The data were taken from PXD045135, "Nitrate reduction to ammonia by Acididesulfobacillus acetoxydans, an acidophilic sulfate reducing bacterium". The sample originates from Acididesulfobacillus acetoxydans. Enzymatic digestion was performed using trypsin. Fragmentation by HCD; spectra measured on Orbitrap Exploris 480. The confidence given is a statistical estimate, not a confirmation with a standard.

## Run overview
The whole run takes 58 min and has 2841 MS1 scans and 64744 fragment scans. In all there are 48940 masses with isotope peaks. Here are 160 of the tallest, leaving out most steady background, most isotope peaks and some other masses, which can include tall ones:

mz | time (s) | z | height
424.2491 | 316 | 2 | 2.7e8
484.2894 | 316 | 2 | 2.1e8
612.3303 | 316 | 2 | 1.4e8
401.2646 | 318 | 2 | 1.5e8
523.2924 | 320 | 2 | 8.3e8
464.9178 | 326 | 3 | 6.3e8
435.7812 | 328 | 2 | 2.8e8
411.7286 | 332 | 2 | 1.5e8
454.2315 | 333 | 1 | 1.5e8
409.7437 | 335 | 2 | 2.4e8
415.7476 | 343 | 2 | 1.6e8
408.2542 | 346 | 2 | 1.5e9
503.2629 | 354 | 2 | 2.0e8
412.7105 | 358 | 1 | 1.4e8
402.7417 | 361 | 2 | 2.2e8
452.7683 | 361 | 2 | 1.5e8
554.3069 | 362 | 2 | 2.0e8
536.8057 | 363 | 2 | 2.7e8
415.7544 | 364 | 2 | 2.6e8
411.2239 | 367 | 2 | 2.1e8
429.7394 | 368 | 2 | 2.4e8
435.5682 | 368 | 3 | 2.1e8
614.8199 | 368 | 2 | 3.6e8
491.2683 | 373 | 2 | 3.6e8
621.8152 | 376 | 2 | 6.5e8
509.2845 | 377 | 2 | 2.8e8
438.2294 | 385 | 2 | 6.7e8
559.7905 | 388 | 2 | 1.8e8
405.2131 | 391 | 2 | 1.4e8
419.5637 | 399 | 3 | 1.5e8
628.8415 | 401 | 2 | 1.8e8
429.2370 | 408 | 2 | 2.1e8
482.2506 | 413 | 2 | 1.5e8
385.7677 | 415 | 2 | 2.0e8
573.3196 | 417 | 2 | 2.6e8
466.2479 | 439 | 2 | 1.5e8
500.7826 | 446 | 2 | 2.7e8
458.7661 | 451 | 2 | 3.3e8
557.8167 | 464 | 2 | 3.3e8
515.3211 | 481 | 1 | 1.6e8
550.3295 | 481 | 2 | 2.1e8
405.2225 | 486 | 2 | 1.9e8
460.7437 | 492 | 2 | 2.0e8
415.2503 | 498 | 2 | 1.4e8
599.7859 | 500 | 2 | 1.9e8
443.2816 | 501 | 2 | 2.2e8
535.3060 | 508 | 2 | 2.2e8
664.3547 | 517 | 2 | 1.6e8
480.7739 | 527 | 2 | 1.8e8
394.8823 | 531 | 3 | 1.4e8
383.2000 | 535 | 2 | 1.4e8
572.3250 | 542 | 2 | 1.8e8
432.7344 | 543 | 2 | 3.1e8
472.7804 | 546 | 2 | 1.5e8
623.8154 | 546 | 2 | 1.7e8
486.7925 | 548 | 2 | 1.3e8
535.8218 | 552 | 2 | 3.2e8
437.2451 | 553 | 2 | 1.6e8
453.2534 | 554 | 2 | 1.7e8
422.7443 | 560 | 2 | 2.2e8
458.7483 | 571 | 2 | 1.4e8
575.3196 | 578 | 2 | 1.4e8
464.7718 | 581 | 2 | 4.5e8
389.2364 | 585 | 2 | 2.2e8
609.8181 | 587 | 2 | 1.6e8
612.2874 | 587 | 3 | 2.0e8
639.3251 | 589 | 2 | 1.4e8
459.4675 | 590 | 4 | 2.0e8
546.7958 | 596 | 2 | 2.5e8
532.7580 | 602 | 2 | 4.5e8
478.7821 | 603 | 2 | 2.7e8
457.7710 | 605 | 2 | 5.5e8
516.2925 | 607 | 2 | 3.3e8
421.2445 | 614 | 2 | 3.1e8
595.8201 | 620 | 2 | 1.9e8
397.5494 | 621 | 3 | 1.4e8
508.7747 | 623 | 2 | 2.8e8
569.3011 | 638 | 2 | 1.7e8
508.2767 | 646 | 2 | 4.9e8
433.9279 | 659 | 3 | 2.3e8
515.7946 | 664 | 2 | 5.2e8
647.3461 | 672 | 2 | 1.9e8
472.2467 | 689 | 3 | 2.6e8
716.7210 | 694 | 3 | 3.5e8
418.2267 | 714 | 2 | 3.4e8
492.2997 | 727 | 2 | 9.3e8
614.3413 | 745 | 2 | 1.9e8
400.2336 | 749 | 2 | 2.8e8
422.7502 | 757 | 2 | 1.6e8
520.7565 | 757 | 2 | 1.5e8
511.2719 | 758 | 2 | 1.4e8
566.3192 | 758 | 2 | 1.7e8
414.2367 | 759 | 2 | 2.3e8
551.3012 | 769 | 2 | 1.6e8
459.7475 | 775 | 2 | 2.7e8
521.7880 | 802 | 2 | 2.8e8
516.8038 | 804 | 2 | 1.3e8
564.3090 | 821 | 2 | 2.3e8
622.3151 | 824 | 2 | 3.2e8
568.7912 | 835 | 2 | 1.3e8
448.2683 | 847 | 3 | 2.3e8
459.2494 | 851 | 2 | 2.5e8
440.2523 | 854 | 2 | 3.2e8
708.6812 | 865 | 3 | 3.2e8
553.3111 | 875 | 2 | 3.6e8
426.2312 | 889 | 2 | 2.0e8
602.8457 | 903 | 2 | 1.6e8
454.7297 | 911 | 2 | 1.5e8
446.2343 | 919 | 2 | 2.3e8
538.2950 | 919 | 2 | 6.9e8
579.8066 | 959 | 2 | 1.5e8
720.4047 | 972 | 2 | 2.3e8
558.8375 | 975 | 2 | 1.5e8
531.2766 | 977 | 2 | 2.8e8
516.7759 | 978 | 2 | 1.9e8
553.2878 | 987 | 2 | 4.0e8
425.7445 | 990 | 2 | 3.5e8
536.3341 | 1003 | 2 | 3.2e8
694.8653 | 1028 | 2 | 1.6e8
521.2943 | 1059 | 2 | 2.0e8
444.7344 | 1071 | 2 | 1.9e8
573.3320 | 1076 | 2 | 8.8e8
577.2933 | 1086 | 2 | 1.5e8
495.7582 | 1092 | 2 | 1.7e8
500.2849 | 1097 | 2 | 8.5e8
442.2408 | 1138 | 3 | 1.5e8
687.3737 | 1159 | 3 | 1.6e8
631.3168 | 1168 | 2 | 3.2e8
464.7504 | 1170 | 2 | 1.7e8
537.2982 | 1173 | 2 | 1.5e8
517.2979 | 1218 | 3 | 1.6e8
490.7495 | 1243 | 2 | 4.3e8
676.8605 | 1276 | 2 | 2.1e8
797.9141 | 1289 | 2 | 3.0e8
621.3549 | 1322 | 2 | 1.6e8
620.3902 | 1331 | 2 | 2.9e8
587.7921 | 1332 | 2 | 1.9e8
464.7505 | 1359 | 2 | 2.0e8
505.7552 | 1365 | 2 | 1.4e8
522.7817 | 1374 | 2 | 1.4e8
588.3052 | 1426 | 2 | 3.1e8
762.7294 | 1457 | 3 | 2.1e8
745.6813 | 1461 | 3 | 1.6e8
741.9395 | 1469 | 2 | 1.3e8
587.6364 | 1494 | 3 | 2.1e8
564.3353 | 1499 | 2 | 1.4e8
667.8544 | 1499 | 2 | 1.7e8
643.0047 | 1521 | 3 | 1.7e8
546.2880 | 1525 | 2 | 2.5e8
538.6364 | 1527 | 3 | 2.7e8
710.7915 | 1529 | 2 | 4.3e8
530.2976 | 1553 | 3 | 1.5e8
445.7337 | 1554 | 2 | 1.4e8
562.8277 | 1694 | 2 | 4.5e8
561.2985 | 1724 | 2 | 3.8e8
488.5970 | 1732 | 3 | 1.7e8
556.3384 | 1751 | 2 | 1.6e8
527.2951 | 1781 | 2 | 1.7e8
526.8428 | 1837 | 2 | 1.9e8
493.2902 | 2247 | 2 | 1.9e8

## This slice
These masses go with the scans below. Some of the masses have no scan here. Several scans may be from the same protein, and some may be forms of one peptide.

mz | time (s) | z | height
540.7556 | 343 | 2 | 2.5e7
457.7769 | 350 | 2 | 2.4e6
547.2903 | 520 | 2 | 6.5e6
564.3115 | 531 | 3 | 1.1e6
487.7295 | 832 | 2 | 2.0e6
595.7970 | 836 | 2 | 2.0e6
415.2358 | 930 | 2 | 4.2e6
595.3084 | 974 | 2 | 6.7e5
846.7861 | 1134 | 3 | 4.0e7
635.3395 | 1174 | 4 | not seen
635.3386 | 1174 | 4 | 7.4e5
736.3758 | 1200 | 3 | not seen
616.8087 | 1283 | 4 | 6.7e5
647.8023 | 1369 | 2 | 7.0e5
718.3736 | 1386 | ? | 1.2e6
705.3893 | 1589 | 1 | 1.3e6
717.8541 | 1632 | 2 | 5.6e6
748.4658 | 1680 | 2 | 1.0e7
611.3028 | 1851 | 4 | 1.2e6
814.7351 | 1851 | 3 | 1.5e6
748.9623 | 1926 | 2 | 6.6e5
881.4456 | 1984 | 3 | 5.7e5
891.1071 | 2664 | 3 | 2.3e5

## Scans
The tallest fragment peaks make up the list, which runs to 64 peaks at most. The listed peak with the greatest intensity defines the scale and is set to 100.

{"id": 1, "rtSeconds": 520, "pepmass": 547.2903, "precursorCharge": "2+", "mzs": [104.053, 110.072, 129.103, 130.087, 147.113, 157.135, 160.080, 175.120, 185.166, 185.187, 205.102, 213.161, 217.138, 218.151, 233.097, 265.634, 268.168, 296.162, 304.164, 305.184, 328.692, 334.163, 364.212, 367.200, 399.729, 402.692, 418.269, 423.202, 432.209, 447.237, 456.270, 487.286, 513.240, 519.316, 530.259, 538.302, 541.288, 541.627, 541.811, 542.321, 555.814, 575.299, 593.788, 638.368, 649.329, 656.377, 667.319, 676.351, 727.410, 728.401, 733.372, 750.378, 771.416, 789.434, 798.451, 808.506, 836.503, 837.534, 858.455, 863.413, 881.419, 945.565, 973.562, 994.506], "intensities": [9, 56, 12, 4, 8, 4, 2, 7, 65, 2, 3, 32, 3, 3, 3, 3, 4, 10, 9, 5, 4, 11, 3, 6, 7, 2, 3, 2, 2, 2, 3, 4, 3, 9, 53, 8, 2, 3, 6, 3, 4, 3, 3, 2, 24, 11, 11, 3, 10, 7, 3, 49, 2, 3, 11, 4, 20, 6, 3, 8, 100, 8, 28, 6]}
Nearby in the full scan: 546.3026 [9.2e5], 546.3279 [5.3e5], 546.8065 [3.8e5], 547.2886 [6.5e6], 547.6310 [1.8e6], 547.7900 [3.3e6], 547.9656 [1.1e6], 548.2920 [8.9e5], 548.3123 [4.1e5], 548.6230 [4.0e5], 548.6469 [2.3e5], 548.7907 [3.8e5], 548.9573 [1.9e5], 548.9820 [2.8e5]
Match: VIMTTTNGTR
Assignment confidence: near certain
Protein: Probable 2-phosphosulfolactate phosphatase (comB, A0A8S0Y060)
Ion assignments:
M immonium 104.05
y1 175.12
a2 185.17
internal MT-CO 205.10
b2 213.16
internal MT 233.10
y8-H2O^2 432.21
y4 447.24
y6 649.33
y7 750.38
y8-H2O 863.41
y8 881.42
y9 994.51
Looks chimeric with: ALLRPVGEHHPEER/3 at m/z 547.30, with y2 304.16, y4 530.26, y5 667.32, b8 836.50, b9 973.56

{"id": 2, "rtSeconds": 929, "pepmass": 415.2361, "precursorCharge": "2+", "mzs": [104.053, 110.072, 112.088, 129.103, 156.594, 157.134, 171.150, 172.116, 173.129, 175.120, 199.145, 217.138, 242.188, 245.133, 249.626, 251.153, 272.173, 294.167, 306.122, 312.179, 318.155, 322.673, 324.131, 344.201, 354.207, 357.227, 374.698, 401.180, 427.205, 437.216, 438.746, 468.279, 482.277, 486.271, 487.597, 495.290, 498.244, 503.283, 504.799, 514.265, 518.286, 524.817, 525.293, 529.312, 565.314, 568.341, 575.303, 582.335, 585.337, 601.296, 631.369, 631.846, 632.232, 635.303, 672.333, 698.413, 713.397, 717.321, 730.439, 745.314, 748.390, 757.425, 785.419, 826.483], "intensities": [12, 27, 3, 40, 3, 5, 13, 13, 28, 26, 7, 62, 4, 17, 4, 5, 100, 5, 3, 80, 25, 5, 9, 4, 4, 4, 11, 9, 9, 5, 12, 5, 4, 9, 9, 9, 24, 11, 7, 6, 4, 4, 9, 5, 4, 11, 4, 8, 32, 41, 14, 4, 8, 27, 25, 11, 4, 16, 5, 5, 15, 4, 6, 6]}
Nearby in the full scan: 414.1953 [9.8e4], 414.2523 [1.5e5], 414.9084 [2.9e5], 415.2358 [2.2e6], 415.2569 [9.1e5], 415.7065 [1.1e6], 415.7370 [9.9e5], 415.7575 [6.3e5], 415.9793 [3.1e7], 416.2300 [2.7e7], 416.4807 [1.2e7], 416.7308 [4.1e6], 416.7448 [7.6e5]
Match: MIVVDPR
Assignment confidence: very likely
Protein: Formate dehydrogenase, nitrate-inducible, major subunit (DEACI_2866, A0A8S0VXR2)
Ion assignments:
M immonium 104.05
R-NH3 immonium 112.09
y1 175.12
a2 217.14
b2 245.13
y2 272.17
b3 344.20
y4 486.27
y5 585.34
Looks chimeric with: SLREDALKLHADHR/4 at m/z 415.98, with y2 312.18, b3 357.23, y3 427.21, y4 498.24, b5 601.30, y5 635.30, b6 672.33, y6 748.39, b7 785.42

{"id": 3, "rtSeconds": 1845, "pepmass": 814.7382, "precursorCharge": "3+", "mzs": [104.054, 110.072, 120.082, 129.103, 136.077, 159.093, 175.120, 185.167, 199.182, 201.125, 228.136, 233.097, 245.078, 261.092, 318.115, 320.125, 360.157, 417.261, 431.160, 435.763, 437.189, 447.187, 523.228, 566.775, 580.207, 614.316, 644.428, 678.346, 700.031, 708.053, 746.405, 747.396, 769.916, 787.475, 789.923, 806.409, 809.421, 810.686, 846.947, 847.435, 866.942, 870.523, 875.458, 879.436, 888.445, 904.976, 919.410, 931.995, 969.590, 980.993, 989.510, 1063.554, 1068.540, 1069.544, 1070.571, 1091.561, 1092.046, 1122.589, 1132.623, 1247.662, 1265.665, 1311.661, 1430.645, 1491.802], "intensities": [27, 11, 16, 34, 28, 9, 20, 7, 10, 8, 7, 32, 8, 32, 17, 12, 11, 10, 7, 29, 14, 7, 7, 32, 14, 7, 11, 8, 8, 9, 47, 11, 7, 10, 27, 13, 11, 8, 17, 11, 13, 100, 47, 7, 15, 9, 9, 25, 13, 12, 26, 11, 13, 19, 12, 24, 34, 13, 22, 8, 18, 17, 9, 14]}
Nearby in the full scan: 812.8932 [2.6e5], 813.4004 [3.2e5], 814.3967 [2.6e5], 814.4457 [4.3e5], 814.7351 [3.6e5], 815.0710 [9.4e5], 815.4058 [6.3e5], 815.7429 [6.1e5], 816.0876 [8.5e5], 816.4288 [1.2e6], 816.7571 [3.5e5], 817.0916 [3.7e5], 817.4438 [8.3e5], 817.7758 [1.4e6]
Match: MEGFDLGNSPFDYVPEKVGGKR
Assignment confidence: near certain
Protein: Probable 2-phosphosulfolactate phosphatase (comB, A0A8S0Y060)
Ion assignments:
M immonium 104.05
F immonium 120.08
Y immonium 136.08
y1 175.12
a2 233.10
b2 261.09
b3 318.12
internal GFD 320.13
internal PFD 360.16
y4 417.26
y8^2 435.76
b5 580.21
y6 644.43
y13^2 746.41
y14^2 789.92
y15^2 846.95
y16-NH3^2 866.94
y8 870.52
y16^2 875.46
y17^2 932.00
y9 969.59
y18-NH3^2 980.99
y18^2 989.51
y20^2 1091.56
y13 1491.80

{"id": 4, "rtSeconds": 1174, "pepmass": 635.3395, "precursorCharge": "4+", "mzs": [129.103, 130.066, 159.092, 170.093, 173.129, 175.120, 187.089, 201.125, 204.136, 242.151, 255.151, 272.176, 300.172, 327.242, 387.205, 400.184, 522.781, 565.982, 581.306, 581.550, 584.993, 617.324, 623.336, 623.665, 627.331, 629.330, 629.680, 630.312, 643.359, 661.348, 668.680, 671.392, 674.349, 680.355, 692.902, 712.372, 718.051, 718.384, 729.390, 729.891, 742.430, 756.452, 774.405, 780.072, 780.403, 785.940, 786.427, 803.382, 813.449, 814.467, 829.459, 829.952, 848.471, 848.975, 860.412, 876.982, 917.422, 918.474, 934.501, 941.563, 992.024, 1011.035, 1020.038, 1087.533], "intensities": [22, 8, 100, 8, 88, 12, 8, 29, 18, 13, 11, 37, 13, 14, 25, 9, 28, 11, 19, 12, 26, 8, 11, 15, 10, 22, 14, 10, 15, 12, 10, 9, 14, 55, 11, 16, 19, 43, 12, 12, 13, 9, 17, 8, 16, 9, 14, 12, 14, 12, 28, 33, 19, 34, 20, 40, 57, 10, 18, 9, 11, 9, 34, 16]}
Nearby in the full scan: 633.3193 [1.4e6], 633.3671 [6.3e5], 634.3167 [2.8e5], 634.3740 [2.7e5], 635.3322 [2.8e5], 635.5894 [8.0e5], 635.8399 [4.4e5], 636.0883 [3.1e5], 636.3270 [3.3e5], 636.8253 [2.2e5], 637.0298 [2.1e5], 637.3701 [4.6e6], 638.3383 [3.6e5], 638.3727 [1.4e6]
Match: SLWLGNDGPDVVDKTKGPKTPEGK
Assignment confidence: near certain
Protein: Formate dehydrogenase, nitrate-inducible, major subunit (DEACI_2866, A0A8S0VXR2)
Ion assignments:
y1-H2O 129.10
W immonium 159.09
a2 173.13
b2 201.13
y2 204.14
internal LW-CO 272.18
internal LW 300.17
b3 387.21
internal LGND 400.18
y16^3 565.98
y17^3 584.99
y18^3 623.34
y18^3 13C 623.67
b18^3 627.33
y12^2 643.36
y19^3 661.35
y20^3 680.36
y13^2 692.90
y21^3 718.05
y21^3 13C 718.38
y14^2 742.43
y22^3 780.07
y22^3 13C 780.40
y8 813.45
y16^2 848.47
y16^2 13C 848.98
y17^2 876.98
y18^2 934.50
y9 941.56
y20-H2O^2 1011.04
y20^2 1020.04

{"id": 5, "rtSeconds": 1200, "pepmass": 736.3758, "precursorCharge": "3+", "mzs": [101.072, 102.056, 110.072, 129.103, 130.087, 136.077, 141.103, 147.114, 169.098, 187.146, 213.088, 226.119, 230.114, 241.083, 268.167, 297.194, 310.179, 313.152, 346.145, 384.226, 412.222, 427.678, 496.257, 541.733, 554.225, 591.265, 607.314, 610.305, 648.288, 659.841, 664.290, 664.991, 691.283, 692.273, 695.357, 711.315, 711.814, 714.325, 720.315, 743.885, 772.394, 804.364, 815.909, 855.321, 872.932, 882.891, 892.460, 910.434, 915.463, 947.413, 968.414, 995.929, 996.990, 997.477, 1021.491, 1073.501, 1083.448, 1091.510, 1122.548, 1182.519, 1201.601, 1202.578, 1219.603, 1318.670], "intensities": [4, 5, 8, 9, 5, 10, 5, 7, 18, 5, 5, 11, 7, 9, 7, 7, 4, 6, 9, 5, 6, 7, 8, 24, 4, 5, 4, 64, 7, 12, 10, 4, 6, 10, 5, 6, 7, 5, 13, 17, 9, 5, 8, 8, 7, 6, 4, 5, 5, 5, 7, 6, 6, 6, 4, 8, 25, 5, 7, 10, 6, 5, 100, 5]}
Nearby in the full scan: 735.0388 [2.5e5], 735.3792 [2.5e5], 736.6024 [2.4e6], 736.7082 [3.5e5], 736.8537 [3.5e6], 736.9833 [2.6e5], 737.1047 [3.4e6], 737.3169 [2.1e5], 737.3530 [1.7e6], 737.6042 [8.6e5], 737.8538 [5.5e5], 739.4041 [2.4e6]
Match: TLYGAAEGHLPDAIRGSEHGR
Assignment confidence: toss-up
Protein: Probable 2-phosphosulfolactate phosphatase (comB, A0A8S0Y060), if the peptide is right
Ion assignments:
E immonium 102.06
H immonium 110.07
Y immonium 136.08
a2 187.15
y19^3 664.99
y15^2 815.91
y18^2 915.46
y19^2 996.99
Looks chimeric with: QEEGGAHYLDVNSGPAVPTEERPEAYK/4 at m/z 736.60, with y1 147.11, y8 1021.49, y9 1122.55, y10 1219.60, y11 1318.67

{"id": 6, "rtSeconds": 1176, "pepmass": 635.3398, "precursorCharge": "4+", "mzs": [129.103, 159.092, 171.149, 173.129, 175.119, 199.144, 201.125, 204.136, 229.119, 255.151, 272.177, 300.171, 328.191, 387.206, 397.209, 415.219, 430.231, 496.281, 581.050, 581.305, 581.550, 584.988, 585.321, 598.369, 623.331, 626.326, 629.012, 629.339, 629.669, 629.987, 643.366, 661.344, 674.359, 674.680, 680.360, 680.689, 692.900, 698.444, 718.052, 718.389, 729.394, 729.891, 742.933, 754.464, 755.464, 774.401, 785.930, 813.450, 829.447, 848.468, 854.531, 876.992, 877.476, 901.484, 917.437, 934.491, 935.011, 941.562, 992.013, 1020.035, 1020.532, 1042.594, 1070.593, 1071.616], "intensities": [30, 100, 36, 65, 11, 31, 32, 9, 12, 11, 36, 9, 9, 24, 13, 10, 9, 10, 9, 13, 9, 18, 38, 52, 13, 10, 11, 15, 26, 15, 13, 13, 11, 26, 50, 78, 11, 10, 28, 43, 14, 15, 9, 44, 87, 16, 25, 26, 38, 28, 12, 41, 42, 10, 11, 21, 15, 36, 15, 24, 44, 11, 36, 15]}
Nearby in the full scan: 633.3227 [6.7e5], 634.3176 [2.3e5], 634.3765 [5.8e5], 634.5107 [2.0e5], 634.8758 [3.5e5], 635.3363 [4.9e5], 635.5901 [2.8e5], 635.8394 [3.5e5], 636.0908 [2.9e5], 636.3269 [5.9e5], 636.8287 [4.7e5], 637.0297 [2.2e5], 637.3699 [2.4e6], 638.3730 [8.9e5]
Same precursor as scan 4 and at about the same time. Recurring here: that scan's y17^2, y17^3, y18^2, y18^3, y19^3, y20^2, y20^3 and y21^3.
Match: SLWLGNDGPDVVDKTKGPKTPEGK
Assignment confidence: near certain
Protein: Formate dehydrogenase, nitrate-inducible, major subunit (DEACI_2866, A0A8S0VXR2)
Ion assignments:
y1-H2O 129.10
W immonium 159.09
a2 173.13
b2 201.13
y2 204.14
b3 387.21
y4 430.23
y17^3 584.99
y17^3 13C 585.32
y18^3 623.33
y12^2 643.37
y19^3 661.34
y20^3 680.36
y20^3 13C 680.69
y13^2 692.90
y21^3 718.05
y21^3 13C 718.39
y8 813.45
y16^2 848.47
y17^2 876.99
y18^2 934.49
y9 941.56
y20^2 1020.04
y20^2 13C 1020.53
y10 1042.59
Looks chimeric with: VVESVGVPVQVR/2 at m/z 634.38, with y1 175.12, b2 199.14, b3 328.19, b4 415.22, y5 598.37, y7 754.46

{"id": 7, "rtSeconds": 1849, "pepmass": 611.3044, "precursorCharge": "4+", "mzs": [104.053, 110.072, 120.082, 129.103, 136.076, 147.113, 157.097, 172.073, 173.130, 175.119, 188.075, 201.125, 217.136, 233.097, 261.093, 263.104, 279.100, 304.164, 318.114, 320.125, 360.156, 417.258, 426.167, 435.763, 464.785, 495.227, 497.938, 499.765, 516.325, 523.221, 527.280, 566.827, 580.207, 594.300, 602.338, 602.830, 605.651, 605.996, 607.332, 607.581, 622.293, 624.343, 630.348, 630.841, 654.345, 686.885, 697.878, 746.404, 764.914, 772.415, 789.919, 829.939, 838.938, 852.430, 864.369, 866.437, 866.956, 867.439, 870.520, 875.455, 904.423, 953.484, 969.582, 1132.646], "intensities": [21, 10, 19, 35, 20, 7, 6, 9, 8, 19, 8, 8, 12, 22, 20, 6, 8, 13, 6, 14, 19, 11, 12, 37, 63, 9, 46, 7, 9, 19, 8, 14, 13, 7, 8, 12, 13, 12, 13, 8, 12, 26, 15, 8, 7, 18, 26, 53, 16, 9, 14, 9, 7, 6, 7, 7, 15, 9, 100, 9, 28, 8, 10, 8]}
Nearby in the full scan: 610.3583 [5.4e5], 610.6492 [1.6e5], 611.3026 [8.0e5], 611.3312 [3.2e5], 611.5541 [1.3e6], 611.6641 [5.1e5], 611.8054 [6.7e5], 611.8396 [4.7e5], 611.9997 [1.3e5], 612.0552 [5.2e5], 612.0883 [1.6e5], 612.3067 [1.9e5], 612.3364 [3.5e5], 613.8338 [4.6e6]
Same neutral mass as scan 3, at another charge and at about the same time. The peaks in common include that scan's y1, y4, y8, y8^2, y9, y13^2, y14^2 and y16^2.
Match: MEGFDLGNSPFDYVPEKVGGKR
Assignment confidence: near certain
Protein: Probable 2-phosphosulfolactate phosphatase (comB, A0A8S0Y060)
Ion assignments:
M immonium 104.05
F immonium 120.08
internal VG-CO 129.10
Y immonium 136.08
internal VG 157.10
internal GN 172.07
y1 175.12
a2 233.10
b2 261.09
internal FD 263.10
internal DY 279.10
b3 318.11
internal GFD 320.13
internal PFD 360.16
y4 417.26
internal FDY 426.17
y8^2 435.76
y13^3 497.94
y5 516.33
internal PFDY 523.22
y10^2 566.83
b5 580.21
internal PFDYV 622.29
y11^2 624.34
y12^2 697.88
y13^2 746.40
y14^2 789.92
b8 864.37
y16-H2O^2 866.44
y8 870.52
y16^2 875.46
y9 969.58
y10 1132.65

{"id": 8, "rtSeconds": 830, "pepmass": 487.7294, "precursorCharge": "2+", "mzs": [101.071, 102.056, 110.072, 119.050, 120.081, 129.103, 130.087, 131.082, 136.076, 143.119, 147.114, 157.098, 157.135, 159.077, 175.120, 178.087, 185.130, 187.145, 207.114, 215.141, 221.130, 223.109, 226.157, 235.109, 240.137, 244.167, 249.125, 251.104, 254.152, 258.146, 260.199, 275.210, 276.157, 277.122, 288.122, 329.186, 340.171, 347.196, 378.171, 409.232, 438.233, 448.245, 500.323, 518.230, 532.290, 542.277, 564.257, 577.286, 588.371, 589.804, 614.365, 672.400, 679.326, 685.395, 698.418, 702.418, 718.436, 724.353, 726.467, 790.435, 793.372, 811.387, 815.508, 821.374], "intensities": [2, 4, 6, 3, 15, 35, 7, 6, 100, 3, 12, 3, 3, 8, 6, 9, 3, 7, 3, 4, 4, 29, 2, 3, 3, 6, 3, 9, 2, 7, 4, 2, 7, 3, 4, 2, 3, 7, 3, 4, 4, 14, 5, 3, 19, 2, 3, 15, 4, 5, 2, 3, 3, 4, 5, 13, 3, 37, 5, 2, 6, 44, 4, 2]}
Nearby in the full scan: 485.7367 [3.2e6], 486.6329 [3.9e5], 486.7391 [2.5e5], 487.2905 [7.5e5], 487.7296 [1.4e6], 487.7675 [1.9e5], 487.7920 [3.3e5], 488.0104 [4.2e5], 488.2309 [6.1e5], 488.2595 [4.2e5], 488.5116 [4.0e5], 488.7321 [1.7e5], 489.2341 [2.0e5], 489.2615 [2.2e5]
Match: YSFETAEK
Assignment confidence: near certain
Protein: Formate dehydrogenase, nitrate-inducible, major subunit (DEACI_2866, A0A8S0VXR2)
Ion assignments:
E immonium 102.06
F immonium 120.08
y1-H2O 129.10
y1-NH3 130.09
Y immonium 136.08
y1 147.11
internal SF-CO 207.11
a2 223.11
internal SF 235.11
internal FE-CO 249.13
b2 251.10
y2-H2O 258.15
y2 276.16
internal FE 277.12
y3-H2O 329.19
y3 347.20
internal FET 378.17
y4 448.25
y5 577.29
y6 724.35
y7-H2O 793.37
y7 811.39

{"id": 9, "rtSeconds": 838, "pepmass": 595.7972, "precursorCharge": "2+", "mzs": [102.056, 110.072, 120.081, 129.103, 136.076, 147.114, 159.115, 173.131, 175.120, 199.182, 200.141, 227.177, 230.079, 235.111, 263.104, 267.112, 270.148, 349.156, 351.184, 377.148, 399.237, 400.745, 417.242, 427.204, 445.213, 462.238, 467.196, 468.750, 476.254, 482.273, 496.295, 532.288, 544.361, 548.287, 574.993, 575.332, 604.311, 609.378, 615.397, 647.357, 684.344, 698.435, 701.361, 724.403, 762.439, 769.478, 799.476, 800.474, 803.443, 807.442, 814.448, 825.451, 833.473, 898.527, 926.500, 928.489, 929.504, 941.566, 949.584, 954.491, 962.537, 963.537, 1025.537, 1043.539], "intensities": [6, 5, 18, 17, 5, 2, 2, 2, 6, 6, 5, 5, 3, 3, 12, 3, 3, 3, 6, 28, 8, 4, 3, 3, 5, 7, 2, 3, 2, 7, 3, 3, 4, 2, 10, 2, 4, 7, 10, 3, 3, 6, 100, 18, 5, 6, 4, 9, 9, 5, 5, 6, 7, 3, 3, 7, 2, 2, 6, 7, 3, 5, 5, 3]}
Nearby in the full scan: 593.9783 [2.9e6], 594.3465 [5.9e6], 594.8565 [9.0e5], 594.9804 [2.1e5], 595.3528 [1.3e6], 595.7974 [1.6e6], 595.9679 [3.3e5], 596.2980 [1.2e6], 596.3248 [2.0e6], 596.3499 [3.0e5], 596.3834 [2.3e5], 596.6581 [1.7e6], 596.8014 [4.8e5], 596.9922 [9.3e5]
Match: FDNIPQETAR
Assignment confidence: near certain
Protein: Aminotransferase class I and II (DEACI_1389, A0A8S0WXN3)
Ion assignments:
E immonium 102.06
F immonium 120.08
y1 175.12
internal DN 230.08
a2 235.11
b2 263.10
a3 349.16
y6^2 351.18
b3 377.15
y4 476.25
y5 604.31
y6 701.36
y7 814.45
y8 928.49
Looks chimeric with: RIEPLDTEAM[+15.9949]AQIRK/3 at m/z 596.32, with y1 147.11, b3 399.24, y4 544.36, b5 609.38, y5 615.40, b6 724.40, y6 762.44, b7 825.45, y7 833.47, b8 954.49, b9 1025.54

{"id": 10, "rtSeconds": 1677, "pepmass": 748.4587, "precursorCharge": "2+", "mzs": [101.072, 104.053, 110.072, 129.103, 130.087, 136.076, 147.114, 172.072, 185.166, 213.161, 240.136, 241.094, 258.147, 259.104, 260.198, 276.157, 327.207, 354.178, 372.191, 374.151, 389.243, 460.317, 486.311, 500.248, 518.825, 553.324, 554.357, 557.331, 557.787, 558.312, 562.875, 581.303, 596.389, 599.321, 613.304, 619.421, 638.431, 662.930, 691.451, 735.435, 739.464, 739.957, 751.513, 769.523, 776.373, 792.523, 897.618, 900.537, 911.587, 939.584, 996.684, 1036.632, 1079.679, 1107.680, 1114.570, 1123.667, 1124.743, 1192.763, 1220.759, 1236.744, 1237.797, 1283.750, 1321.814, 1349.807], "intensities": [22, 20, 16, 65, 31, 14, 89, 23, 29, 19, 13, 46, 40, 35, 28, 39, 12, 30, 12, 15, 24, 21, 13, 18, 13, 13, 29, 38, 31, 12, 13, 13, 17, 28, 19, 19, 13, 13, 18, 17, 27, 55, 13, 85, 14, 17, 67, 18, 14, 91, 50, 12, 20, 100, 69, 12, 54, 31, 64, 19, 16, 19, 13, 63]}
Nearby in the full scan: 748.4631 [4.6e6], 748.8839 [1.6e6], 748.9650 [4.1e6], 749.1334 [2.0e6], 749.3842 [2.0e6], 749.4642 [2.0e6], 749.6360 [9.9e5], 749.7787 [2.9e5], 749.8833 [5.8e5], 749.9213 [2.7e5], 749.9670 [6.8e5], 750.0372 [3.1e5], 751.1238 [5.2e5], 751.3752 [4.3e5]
Match: NGSIQVKPLVSLLK
Assignment confidence: very likely
Protein: Formate dehydrogenase, nitrate-inducible, major subunit (DEACI_2866, A0A8S0VXR2)
Ion assignments:
Q immonium 101.07
y1-H2O 129.10
y1-NH3 130.09
y1 147.11
b2 172.07
internal GSI-H2O 240.14
b3-H2O 241.09
internal GSI 258.15
b3 259.10
y2 260.20
b4-H2O 354.18
b4 372.19
y4 460.32
b5 500.25
b11-H2O^2 553.32
y10-NH3^2 554.36
y10^2 562.88
b6-H2O 581.30
b6 599.32
y11^2 619.42
y12^2 662.93
y13^2 691.45
precursor-H2O^2 739.46
precursor-NH3^2 739.96
y7-H2O 751.51
y7 769.52
y8 897.62
y9 996.68
b10 1036.63
b11 1123.67
y10 1124.74
b12 1236.74
b13 1349.81
Looks chimeric with: IVNIRPVFPALEK/2 at m/z 748.46, with b2 213.16, y2 276.16, b3 327.21, y3 389.24, y5 557.33, b5 596.39, b8 939.58, b10 1107.68, b11 1220.76, y11 1283.75

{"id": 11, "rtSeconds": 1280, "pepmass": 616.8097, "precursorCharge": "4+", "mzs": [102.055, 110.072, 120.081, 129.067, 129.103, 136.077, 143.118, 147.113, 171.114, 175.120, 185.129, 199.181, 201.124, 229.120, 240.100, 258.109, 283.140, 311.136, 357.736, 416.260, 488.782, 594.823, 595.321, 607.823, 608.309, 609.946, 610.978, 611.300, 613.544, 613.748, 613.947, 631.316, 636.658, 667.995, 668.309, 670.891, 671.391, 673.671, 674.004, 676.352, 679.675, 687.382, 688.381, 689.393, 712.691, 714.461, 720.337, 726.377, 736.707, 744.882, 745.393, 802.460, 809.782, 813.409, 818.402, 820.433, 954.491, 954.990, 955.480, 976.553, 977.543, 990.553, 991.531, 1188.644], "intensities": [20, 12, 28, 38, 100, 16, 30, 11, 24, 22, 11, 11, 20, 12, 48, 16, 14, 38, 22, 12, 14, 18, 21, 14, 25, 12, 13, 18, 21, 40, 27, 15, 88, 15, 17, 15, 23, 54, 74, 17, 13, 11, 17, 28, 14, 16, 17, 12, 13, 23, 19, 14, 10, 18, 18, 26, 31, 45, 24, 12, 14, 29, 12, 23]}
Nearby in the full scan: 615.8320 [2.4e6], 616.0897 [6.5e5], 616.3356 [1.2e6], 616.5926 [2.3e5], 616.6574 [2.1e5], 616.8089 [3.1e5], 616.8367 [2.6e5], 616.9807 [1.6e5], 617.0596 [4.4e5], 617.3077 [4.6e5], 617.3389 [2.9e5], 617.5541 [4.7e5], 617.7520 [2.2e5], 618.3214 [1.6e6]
Match: EQAVEPANHHYPDFDGLKQLR
Assignment confidence: near certain
Protein: Aminotransferase class I and II (DEACI_1389, A0A8S0WXN3)
Ion assignments:
a1 102.06
H immonium 110.07
F immonium 120.08
Y immonium 136.08
y1 175.12
b2-H2O 240.10
b2 258.11
internal PAN 283.14
b3-H2O 311.14
y6^2 357.74
y3 416.26
y8^2 488.78
y10^2 594.82
y10^2 13C 595.32
y16^3 636.66
y11^2 676.35
y17^3 679.68
y18^3 712.69
y6 714.46
y12^2 744.88
y13^2 813.41
y16^2 954.49
y16^2 13C 954.99
y8 976.55
y10 1188.64

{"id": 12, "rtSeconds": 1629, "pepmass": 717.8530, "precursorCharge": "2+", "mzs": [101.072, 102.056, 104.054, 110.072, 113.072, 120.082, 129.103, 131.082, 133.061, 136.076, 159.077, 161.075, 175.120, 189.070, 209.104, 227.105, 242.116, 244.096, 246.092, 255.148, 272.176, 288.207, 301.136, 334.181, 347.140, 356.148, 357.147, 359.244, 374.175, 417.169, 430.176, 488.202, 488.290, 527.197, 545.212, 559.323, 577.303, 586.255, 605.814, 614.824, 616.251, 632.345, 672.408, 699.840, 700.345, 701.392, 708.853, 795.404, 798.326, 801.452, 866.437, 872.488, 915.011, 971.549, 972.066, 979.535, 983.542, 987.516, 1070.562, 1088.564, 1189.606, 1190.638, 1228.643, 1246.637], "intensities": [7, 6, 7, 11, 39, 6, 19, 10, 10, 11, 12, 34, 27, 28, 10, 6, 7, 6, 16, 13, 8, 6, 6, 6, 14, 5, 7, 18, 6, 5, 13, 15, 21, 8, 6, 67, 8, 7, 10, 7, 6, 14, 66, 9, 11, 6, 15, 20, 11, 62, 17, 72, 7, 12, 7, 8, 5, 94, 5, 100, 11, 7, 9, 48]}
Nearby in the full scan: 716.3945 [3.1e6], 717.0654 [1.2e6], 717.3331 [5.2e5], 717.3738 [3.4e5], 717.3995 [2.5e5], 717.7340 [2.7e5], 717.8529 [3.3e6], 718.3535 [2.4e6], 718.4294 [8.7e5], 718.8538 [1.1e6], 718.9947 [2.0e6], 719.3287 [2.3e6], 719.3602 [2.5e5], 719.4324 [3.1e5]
Match: GMGTTDAEIAEALR
Assignment confidence: near certain
Protein: Carboxymuconolactone decarboxylase (DEACI_0858, A0A8S0XAP5)
Ion assignments:
E immonium 102.06
M immonium 104.05
internal GT-CO 131.08
internal GT 159.08
a2 161.08
y1 175.12
b2 189.07
b3 246.09
y2 288.21
b4 347.14
y3 359.24
b5-H2O 430.18
y4 488.29
y5 559.32
y6 672.41
precursor-H2O^2 708.85
y7 801.45
y8 872.49
y9 987.52
y10-H2O 1070.56
y10 1088.56
y11 1189.61
y12 1246.64

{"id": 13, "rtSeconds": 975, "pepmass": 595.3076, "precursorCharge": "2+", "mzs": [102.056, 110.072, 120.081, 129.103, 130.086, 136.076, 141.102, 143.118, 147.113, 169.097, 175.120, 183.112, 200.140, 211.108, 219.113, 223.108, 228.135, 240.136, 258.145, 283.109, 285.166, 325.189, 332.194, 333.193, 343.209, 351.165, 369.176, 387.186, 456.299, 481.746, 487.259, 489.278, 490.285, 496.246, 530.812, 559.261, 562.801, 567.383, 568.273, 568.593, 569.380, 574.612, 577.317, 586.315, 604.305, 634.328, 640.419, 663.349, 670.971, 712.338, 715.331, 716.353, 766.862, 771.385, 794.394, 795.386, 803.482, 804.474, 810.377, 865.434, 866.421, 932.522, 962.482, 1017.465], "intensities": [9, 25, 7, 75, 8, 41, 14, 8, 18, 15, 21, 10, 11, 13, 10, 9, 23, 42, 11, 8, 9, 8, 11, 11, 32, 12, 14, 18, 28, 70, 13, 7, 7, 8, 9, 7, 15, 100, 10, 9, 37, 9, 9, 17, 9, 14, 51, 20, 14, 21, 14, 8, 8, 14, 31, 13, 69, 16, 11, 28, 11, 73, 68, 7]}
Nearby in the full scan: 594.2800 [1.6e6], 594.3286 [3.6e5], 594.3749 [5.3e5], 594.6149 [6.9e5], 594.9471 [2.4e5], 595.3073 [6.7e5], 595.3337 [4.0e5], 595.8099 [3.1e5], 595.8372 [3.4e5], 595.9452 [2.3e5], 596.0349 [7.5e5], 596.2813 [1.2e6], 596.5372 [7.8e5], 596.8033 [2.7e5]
Match: INPAMNATMVK
Assignment confidence: near certain
Protein: Formate dehydrogenase, nitrate-inducible, major subunit (DEACI_2866, A0A8S0VXR2)
Ion assignments:
y1-H2O 129.10
y1-NH3 130.09
y1 147.11
a2 200.14
b2-NH3 211.11
b2 228.14
b3 325.19
y9^2 481.75
y6 663.35
b7 712.34
y7 794.39
b8-H2O 795.39
y8 865.43
y9 962.48
Looks chimeric with: EKEYALLPAR/2 at m/z 595.34, with y1 175.12, b2 258.15, y3 343.21, b3 387.19, y5 569.38, y6 640.42, y7 803.48, y8 932.52

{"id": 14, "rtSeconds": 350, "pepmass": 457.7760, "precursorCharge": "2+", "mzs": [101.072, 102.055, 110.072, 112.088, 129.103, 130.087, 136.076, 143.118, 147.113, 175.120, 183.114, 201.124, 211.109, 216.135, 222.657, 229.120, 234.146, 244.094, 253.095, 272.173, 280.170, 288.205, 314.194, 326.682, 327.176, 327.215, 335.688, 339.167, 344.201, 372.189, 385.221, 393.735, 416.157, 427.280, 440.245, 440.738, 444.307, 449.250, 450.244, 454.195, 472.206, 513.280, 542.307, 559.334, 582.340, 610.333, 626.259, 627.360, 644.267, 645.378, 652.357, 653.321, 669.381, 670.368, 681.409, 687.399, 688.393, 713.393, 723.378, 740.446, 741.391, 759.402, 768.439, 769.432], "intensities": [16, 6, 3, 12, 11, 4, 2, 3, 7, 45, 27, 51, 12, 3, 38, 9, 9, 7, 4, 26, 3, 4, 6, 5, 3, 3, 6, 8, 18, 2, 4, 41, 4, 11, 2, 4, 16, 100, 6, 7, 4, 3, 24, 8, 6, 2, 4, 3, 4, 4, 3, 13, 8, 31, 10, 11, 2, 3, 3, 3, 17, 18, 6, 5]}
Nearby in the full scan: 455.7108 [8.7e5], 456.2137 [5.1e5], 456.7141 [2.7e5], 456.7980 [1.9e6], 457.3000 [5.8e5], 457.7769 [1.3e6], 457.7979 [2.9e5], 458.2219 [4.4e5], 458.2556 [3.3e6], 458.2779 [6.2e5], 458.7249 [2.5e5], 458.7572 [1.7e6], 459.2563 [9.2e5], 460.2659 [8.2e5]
Match: GIRPGTVSK
Assignment confidence: likely
Protein: Cro/C1-type HTH DNA-binding domain protein (DEACI_0320, A0A8S0Y3V2), if the peptide is right
Ion assignments:
R-NH3 immonium 112.09
y1-H2O 129.10
y1-NH3 130.09
a2 143.12
y1 147.11
y2-H2O 216.14
y2 234.15
b3 327.22
b6 582.34
b7 681.41
a8 740.45
b8 768.44

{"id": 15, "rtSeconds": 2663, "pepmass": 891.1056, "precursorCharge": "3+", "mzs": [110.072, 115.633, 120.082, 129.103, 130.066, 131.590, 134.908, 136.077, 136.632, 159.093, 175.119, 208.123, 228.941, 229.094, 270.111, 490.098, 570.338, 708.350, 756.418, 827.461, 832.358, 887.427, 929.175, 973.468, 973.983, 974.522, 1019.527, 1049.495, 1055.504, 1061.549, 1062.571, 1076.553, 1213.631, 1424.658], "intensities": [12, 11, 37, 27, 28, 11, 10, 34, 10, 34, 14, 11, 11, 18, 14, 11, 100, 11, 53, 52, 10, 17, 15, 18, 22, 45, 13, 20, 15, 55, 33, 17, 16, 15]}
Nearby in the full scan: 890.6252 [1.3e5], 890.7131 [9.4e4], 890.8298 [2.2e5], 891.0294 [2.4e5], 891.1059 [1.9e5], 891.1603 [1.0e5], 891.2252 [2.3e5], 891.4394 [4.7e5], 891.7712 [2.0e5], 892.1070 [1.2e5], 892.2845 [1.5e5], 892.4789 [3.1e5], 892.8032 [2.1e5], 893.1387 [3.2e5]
Match: NNTDPSHLGLFNNWSFAWPANIR
Assignment confidence: very likely
Protein: Formate dehydrogenase, nitrate-inducible, major subunit (DEACI_2866, A0A8S0VXR2)
Ion assignments:
H immonium 110.07
F immonium 120.08
W immonium 159.09
y1 175.12
b2 229.09
y5 570.34
y6 756.42
y7 827.46
y8 974.52
b10 1049.50
y9 1061.55
b13 1424.66

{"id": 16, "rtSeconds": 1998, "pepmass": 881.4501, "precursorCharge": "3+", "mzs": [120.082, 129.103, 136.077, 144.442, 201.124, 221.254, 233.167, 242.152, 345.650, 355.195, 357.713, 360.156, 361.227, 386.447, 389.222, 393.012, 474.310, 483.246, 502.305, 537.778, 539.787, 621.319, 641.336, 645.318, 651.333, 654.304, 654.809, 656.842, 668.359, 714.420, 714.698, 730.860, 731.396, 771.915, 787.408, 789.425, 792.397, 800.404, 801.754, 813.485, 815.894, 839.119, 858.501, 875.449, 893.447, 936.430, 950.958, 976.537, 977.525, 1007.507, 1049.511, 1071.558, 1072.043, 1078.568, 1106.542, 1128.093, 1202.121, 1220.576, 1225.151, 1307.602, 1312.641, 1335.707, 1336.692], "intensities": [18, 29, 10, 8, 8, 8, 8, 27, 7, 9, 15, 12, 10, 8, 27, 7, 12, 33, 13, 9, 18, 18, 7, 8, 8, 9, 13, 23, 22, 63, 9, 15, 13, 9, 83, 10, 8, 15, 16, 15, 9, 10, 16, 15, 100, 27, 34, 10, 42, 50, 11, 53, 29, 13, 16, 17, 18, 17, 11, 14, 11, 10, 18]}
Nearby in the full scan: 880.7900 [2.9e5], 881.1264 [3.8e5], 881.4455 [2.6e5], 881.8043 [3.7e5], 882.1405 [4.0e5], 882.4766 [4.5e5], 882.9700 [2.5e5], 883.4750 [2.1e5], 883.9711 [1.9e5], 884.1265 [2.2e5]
Match: SLRMEGFDLGNSPFDYVPEKVGGK
Assignment confidence: very likely
Protein: Probable 2-phosphosulfolactate phosphatase (comB, A0A8S0Y060)
Ion assignments:
F immonium 120.08
y1-H2O 129.10
Y immonium 136.08
b2 201.12
y7^2 357.71
internal PFD 360.16
y10-NH3^2 537.78
b12^2 654.30
b12^2 13C 654.81
y12^2 668.36
y7 714.42
y8 813.49
precursor-H2O^3 875.45
b8 936.43
y9 976.54
b9 1049.51
b10 1106.54
b11 1220.58
b12 1307.60
y12 1335.71
Looks chimeric with: GAIFLKIDPDIPSSDREPEQFLR/3 at m/z 881.80, with b3 242.15, b4 389.22, b5 502.31, y6 789.43

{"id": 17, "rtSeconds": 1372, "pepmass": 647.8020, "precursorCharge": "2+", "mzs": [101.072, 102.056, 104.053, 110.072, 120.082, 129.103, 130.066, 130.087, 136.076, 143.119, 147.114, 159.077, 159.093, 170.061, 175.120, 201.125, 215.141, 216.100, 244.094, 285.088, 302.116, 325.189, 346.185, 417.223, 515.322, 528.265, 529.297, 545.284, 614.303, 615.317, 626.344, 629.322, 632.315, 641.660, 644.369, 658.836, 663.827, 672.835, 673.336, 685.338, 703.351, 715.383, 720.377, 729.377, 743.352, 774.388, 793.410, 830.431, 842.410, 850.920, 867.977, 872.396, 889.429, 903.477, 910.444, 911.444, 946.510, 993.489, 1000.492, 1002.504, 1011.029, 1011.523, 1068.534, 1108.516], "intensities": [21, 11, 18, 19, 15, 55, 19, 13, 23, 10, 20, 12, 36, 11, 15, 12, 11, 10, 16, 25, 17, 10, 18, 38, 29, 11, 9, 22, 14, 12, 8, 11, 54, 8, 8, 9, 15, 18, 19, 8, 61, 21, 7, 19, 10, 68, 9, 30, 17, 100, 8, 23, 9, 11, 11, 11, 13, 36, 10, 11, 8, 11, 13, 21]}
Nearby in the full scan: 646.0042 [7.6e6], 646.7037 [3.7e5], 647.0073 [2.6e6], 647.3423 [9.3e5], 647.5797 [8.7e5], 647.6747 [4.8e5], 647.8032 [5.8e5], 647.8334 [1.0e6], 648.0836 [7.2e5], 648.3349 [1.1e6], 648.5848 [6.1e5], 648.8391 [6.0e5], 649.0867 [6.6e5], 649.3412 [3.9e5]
Match: WDYGEEPSALK
Assignment confidence: near certain
Protein: Formate dehydrogenase, nitrate-inducible, major subunit (DEACI_2866, A0A8S0VXR2)
Ion assignments:
E immonium 102.06
y1-H2O 129.10
y1-NH3 130.09
Y immonium 136.08
y1 147.11
W immonium 159.09
b2 302.12
y5 515.32
y6-H2O 626.34
y6 644.37
y8 830.43
y9 993.49
y10 1108.52
Looks chimeric with: AWRAEEEKTGVSLQDIAASQAGNR/4 at m/z 647.58, with y1 175.12, y3 346.19, y4 417.22, y5 545.28, y6 632.32, y7 703.35, b6 743.35, y8 774.39, b7 872.40, b8 1000.49, y10 1002.50

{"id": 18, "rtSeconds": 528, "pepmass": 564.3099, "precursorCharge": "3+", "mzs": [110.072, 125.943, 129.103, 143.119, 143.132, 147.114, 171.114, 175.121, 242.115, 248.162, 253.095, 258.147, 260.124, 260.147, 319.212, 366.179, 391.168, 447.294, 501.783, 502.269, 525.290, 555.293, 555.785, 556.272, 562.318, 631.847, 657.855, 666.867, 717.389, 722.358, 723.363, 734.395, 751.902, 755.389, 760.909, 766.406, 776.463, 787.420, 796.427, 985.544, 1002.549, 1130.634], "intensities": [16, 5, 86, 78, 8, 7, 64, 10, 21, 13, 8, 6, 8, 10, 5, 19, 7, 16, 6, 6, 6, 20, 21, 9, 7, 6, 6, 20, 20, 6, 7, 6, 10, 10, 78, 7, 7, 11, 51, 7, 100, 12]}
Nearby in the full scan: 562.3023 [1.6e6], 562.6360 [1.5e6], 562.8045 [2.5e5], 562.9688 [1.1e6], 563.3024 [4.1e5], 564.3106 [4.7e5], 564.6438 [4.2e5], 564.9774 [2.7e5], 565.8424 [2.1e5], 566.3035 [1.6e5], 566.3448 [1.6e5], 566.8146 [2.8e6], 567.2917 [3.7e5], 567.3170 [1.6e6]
Match: VASTAMKPETLDAKTK
Assignment confidence: near certain
Protein: Carboxymuconolactone decarboxylase (DEACI_0858, A0A8S0XAP5)
Ion assignments:
y1-H2O 129.10
a2 143.12
y1 147.11
b2 171.11
internal AST-H2O 242.12
y2 248.16
b3 258.15
internal AST 260.12
internal STAM 391.17
y4 447.29
y9^2 501.78
y5 562.32
y12-H2O^2 657.86
y12^2 666.87
y13^2 717.39
y14-H2O^2 751.90
y14^2 760.91
y7 776.46
y15-H2O^2 787.42
y15^2 796.43
y9 1002.55
y10 1130.63

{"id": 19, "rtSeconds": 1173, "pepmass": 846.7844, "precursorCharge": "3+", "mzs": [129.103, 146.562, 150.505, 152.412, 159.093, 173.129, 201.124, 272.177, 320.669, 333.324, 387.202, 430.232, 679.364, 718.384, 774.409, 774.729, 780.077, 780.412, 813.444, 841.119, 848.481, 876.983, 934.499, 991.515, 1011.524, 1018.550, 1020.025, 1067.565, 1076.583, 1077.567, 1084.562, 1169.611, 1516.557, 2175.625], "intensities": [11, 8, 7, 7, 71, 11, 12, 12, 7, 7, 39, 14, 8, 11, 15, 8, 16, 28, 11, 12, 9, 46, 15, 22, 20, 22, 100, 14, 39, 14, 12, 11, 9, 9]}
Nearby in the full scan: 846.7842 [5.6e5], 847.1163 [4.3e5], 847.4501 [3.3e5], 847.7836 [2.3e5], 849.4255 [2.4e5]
The same neutral mass as scan 6, in a different charge state and at about the same time. Recurring here: that scan's b2, b3, y4, y8, y16^2, y17^2, y18^2 and y20^2.
Match: SLWLGNDGPDVVDKTKGPKTPEGK
Assignment confidence: very likely
Protein: Formate dehydrogenase, nitrate-inducible, major subunit (DEACI_2866, A0A8S0VXR2)
Ion assignments:
y1-H2O 129.10
W immonium 159.09
a2 173.13
b2 201.12
b3 387.20
y4 430.23
y22^3 780.08
y22^3 13C 780.41
y8 813.44
precursor-NH3^3 841.12
y16^2 848.48
y17^2 876.98
y18^2 934.50
y19^2 991.52
y20-NH3^2 1011.52
y20^2 1020.03
y21-H2O^2 1067.57
y21^2 1076.58
y22^2 1169.61

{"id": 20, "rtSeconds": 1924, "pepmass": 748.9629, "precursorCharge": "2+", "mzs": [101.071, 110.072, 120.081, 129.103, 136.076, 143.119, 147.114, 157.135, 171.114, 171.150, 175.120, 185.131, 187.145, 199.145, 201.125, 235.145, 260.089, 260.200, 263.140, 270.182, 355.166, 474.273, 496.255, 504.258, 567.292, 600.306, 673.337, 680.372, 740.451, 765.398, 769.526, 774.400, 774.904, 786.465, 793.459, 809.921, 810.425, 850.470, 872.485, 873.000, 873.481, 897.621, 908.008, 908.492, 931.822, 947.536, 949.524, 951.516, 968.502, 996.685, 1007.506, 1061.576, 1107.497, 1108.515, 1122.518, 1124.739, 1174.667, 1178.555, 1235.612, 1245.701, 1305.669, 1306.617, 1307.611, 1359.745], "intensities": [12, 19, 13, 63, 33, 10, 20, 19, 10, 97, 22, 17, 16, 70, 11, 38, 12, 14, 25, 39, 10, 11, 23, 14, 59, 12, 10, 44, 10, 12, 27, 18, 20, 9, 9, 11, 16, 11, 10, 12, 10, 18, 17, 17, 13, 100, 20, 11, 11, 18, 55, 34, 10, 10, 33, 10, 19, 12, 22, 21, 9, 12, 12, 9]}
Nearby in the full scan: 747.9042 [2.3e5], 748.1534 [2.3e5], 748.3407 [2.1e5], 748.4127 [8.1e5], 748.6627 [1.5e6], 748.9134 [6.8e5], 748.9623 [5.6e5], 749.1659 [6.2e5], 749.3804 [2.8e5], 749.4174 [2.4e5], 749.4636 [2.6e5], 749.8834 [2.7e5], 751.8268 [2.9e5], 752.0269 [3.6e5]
Compared with scan 10, the neutral mass is about 1.01 Da heavier. Recurring here: that scan's y1, y2, y7, y8, y9 and y10.
Match: N[+0.9840]GSIQVKPLVSLLK
Assignment confidence: very likely
Protein: Formate dehydrogenase, nitrate-inducible, major subunit (DEACI_2866, A0A8S0VXR2)
Ion assignments:
Q immonium 101.07
y1-H2O 129.10
y1 147.11
b3 260.09
y2 260.20
b4-H2O 355.17
b6 600.31
precursor-NH3^2 740.45
y7 769.53
y8 897.62
y9 996.69
y10 1124.74

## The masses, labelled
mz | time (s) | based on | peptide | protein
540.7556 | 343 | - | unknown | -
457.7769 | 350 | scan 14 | GIRPGTVSK (uncertain) | Cro/C1-type HTH DNA-binding domain protein (A0A8S0Y3V2), if the peptide is right
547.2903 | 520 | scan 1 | VIMTTTNGTR | comB
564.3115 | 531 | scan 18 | VASTAMKPETLDAKTK | Carboxymuconolactone decarboxylase (A0A8S0XAP5)
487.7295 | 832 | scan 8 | YSFETAEK | Formate dehydrogenase, nitrate-inducible, major subunit (A0A8S0VXR2)
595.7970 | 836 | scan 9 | FDNIPQETAR | Aminotransferase class I and II (A0A8S0WXN3)
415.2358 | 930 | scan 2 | MIVVDPR | Formate dehydrogenase, nitrate-inducible, major subunit (A0A8S0VXR2)
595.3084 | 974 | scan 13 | INPAMNATMVK | Formate dehydrogenase, nitrate-inducible, major subunit (A0A8S0VXR2)
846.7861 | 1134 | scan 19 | SLWLGNDGPDVVDKTKGPKTPEGK | Formate dehydrogenase, nitrate-inducible, major subunit (A0A8S0VXR2)
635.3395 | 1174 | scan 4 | SLWLGNDGPDVVDKTKGPKTPEGK | Formate dehydrogenase, nitrate-inducible, major subunit (A0A8S0VXR2)
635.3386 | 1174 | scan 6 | SLWLGNDGPDVVDKTKGPKTPEGK | Formate dehydrogenase, nitrate-inducible, major subunit (A0A8S0VXR2)
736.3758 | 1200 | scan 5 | TLYGAAEGHLPDAIRGSEHGR (uncertain) | comB, if the peptide is right
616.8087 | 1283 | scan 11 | EQAVEPANHHYPDFDGLKQLR | Aminotransferase class I and II (A0A8S0WXN3)
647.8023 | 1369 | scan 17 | WDYGEEPSALK | Formate dehydrogenase, nitrate-inducible, major subunit (A0A8S0VXR2)
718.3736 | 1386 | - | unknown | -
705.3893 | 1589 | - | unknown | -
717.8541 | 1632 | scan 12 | GMGTTDAEIAEALR | Carboxymuconolactone decarboxylase (A0A8S0XAP5)
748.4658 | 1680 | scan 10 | NGSIQVKPLVSLLK | Formate dehydrogenase, nitrate-inducible, major subunit (A0A8S0VXR2)
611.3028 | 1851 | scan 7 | MEGFDLGNSPFDYVPEKVGGKR | comB
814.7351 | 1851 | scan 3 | MEGFDLGNSPFDYVPEKVGGKR | comB
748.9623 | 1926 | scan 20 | N[+0.9840]GSIQVKPLVSLLK | Formate dehydrogenase, nitrate-inducible, major subunit (A0A8S0VXR2)
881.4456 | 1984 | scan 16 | SLRMEGFDLGNSPFDYVPEKVGGK | comB
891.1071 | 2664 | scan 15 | NNTDPSHLGLFNNWSFAWPANIR | Formate dehydrogenase, nitrate-inducible, major subunit (A0A8S0VXR2)

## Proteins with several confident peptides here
- Scans 1, 3, 7 and 16: 3 peptides of Probable 2-phosphosulfolactate phosphatase (comB, A0A8S0Y060). These scans cover residues 100-134 of its 271 residues. Scan 5 may belong here too.
- Scans 2, 4, 6, 8, 10, 13, 15, 17, 19 and 20: 7 peptides of Formate dehydrogenase, nitrate-inducible, major subunit (DEACI_2866, A0A8S0VXR2). These scans cover residues 51-57, 167-174, 277-290, 311-321, 458-468, 519-541 and 570-593 of its 811 residues.
- Scans 9 and 11: 2 peptides of Aminotransferase class I and II (DEACI_1389, A0A8S0WXN3). These scans cover residues 54-74 and 154-163 of its 400 residues.
- Scans 12 and 18: 2 peptides of Carboxymuconolactone decarboxylase (DEACI_0858, A0A8S0XAP5). These scans cover residues 24-39 and 65-78 of its 102 residues.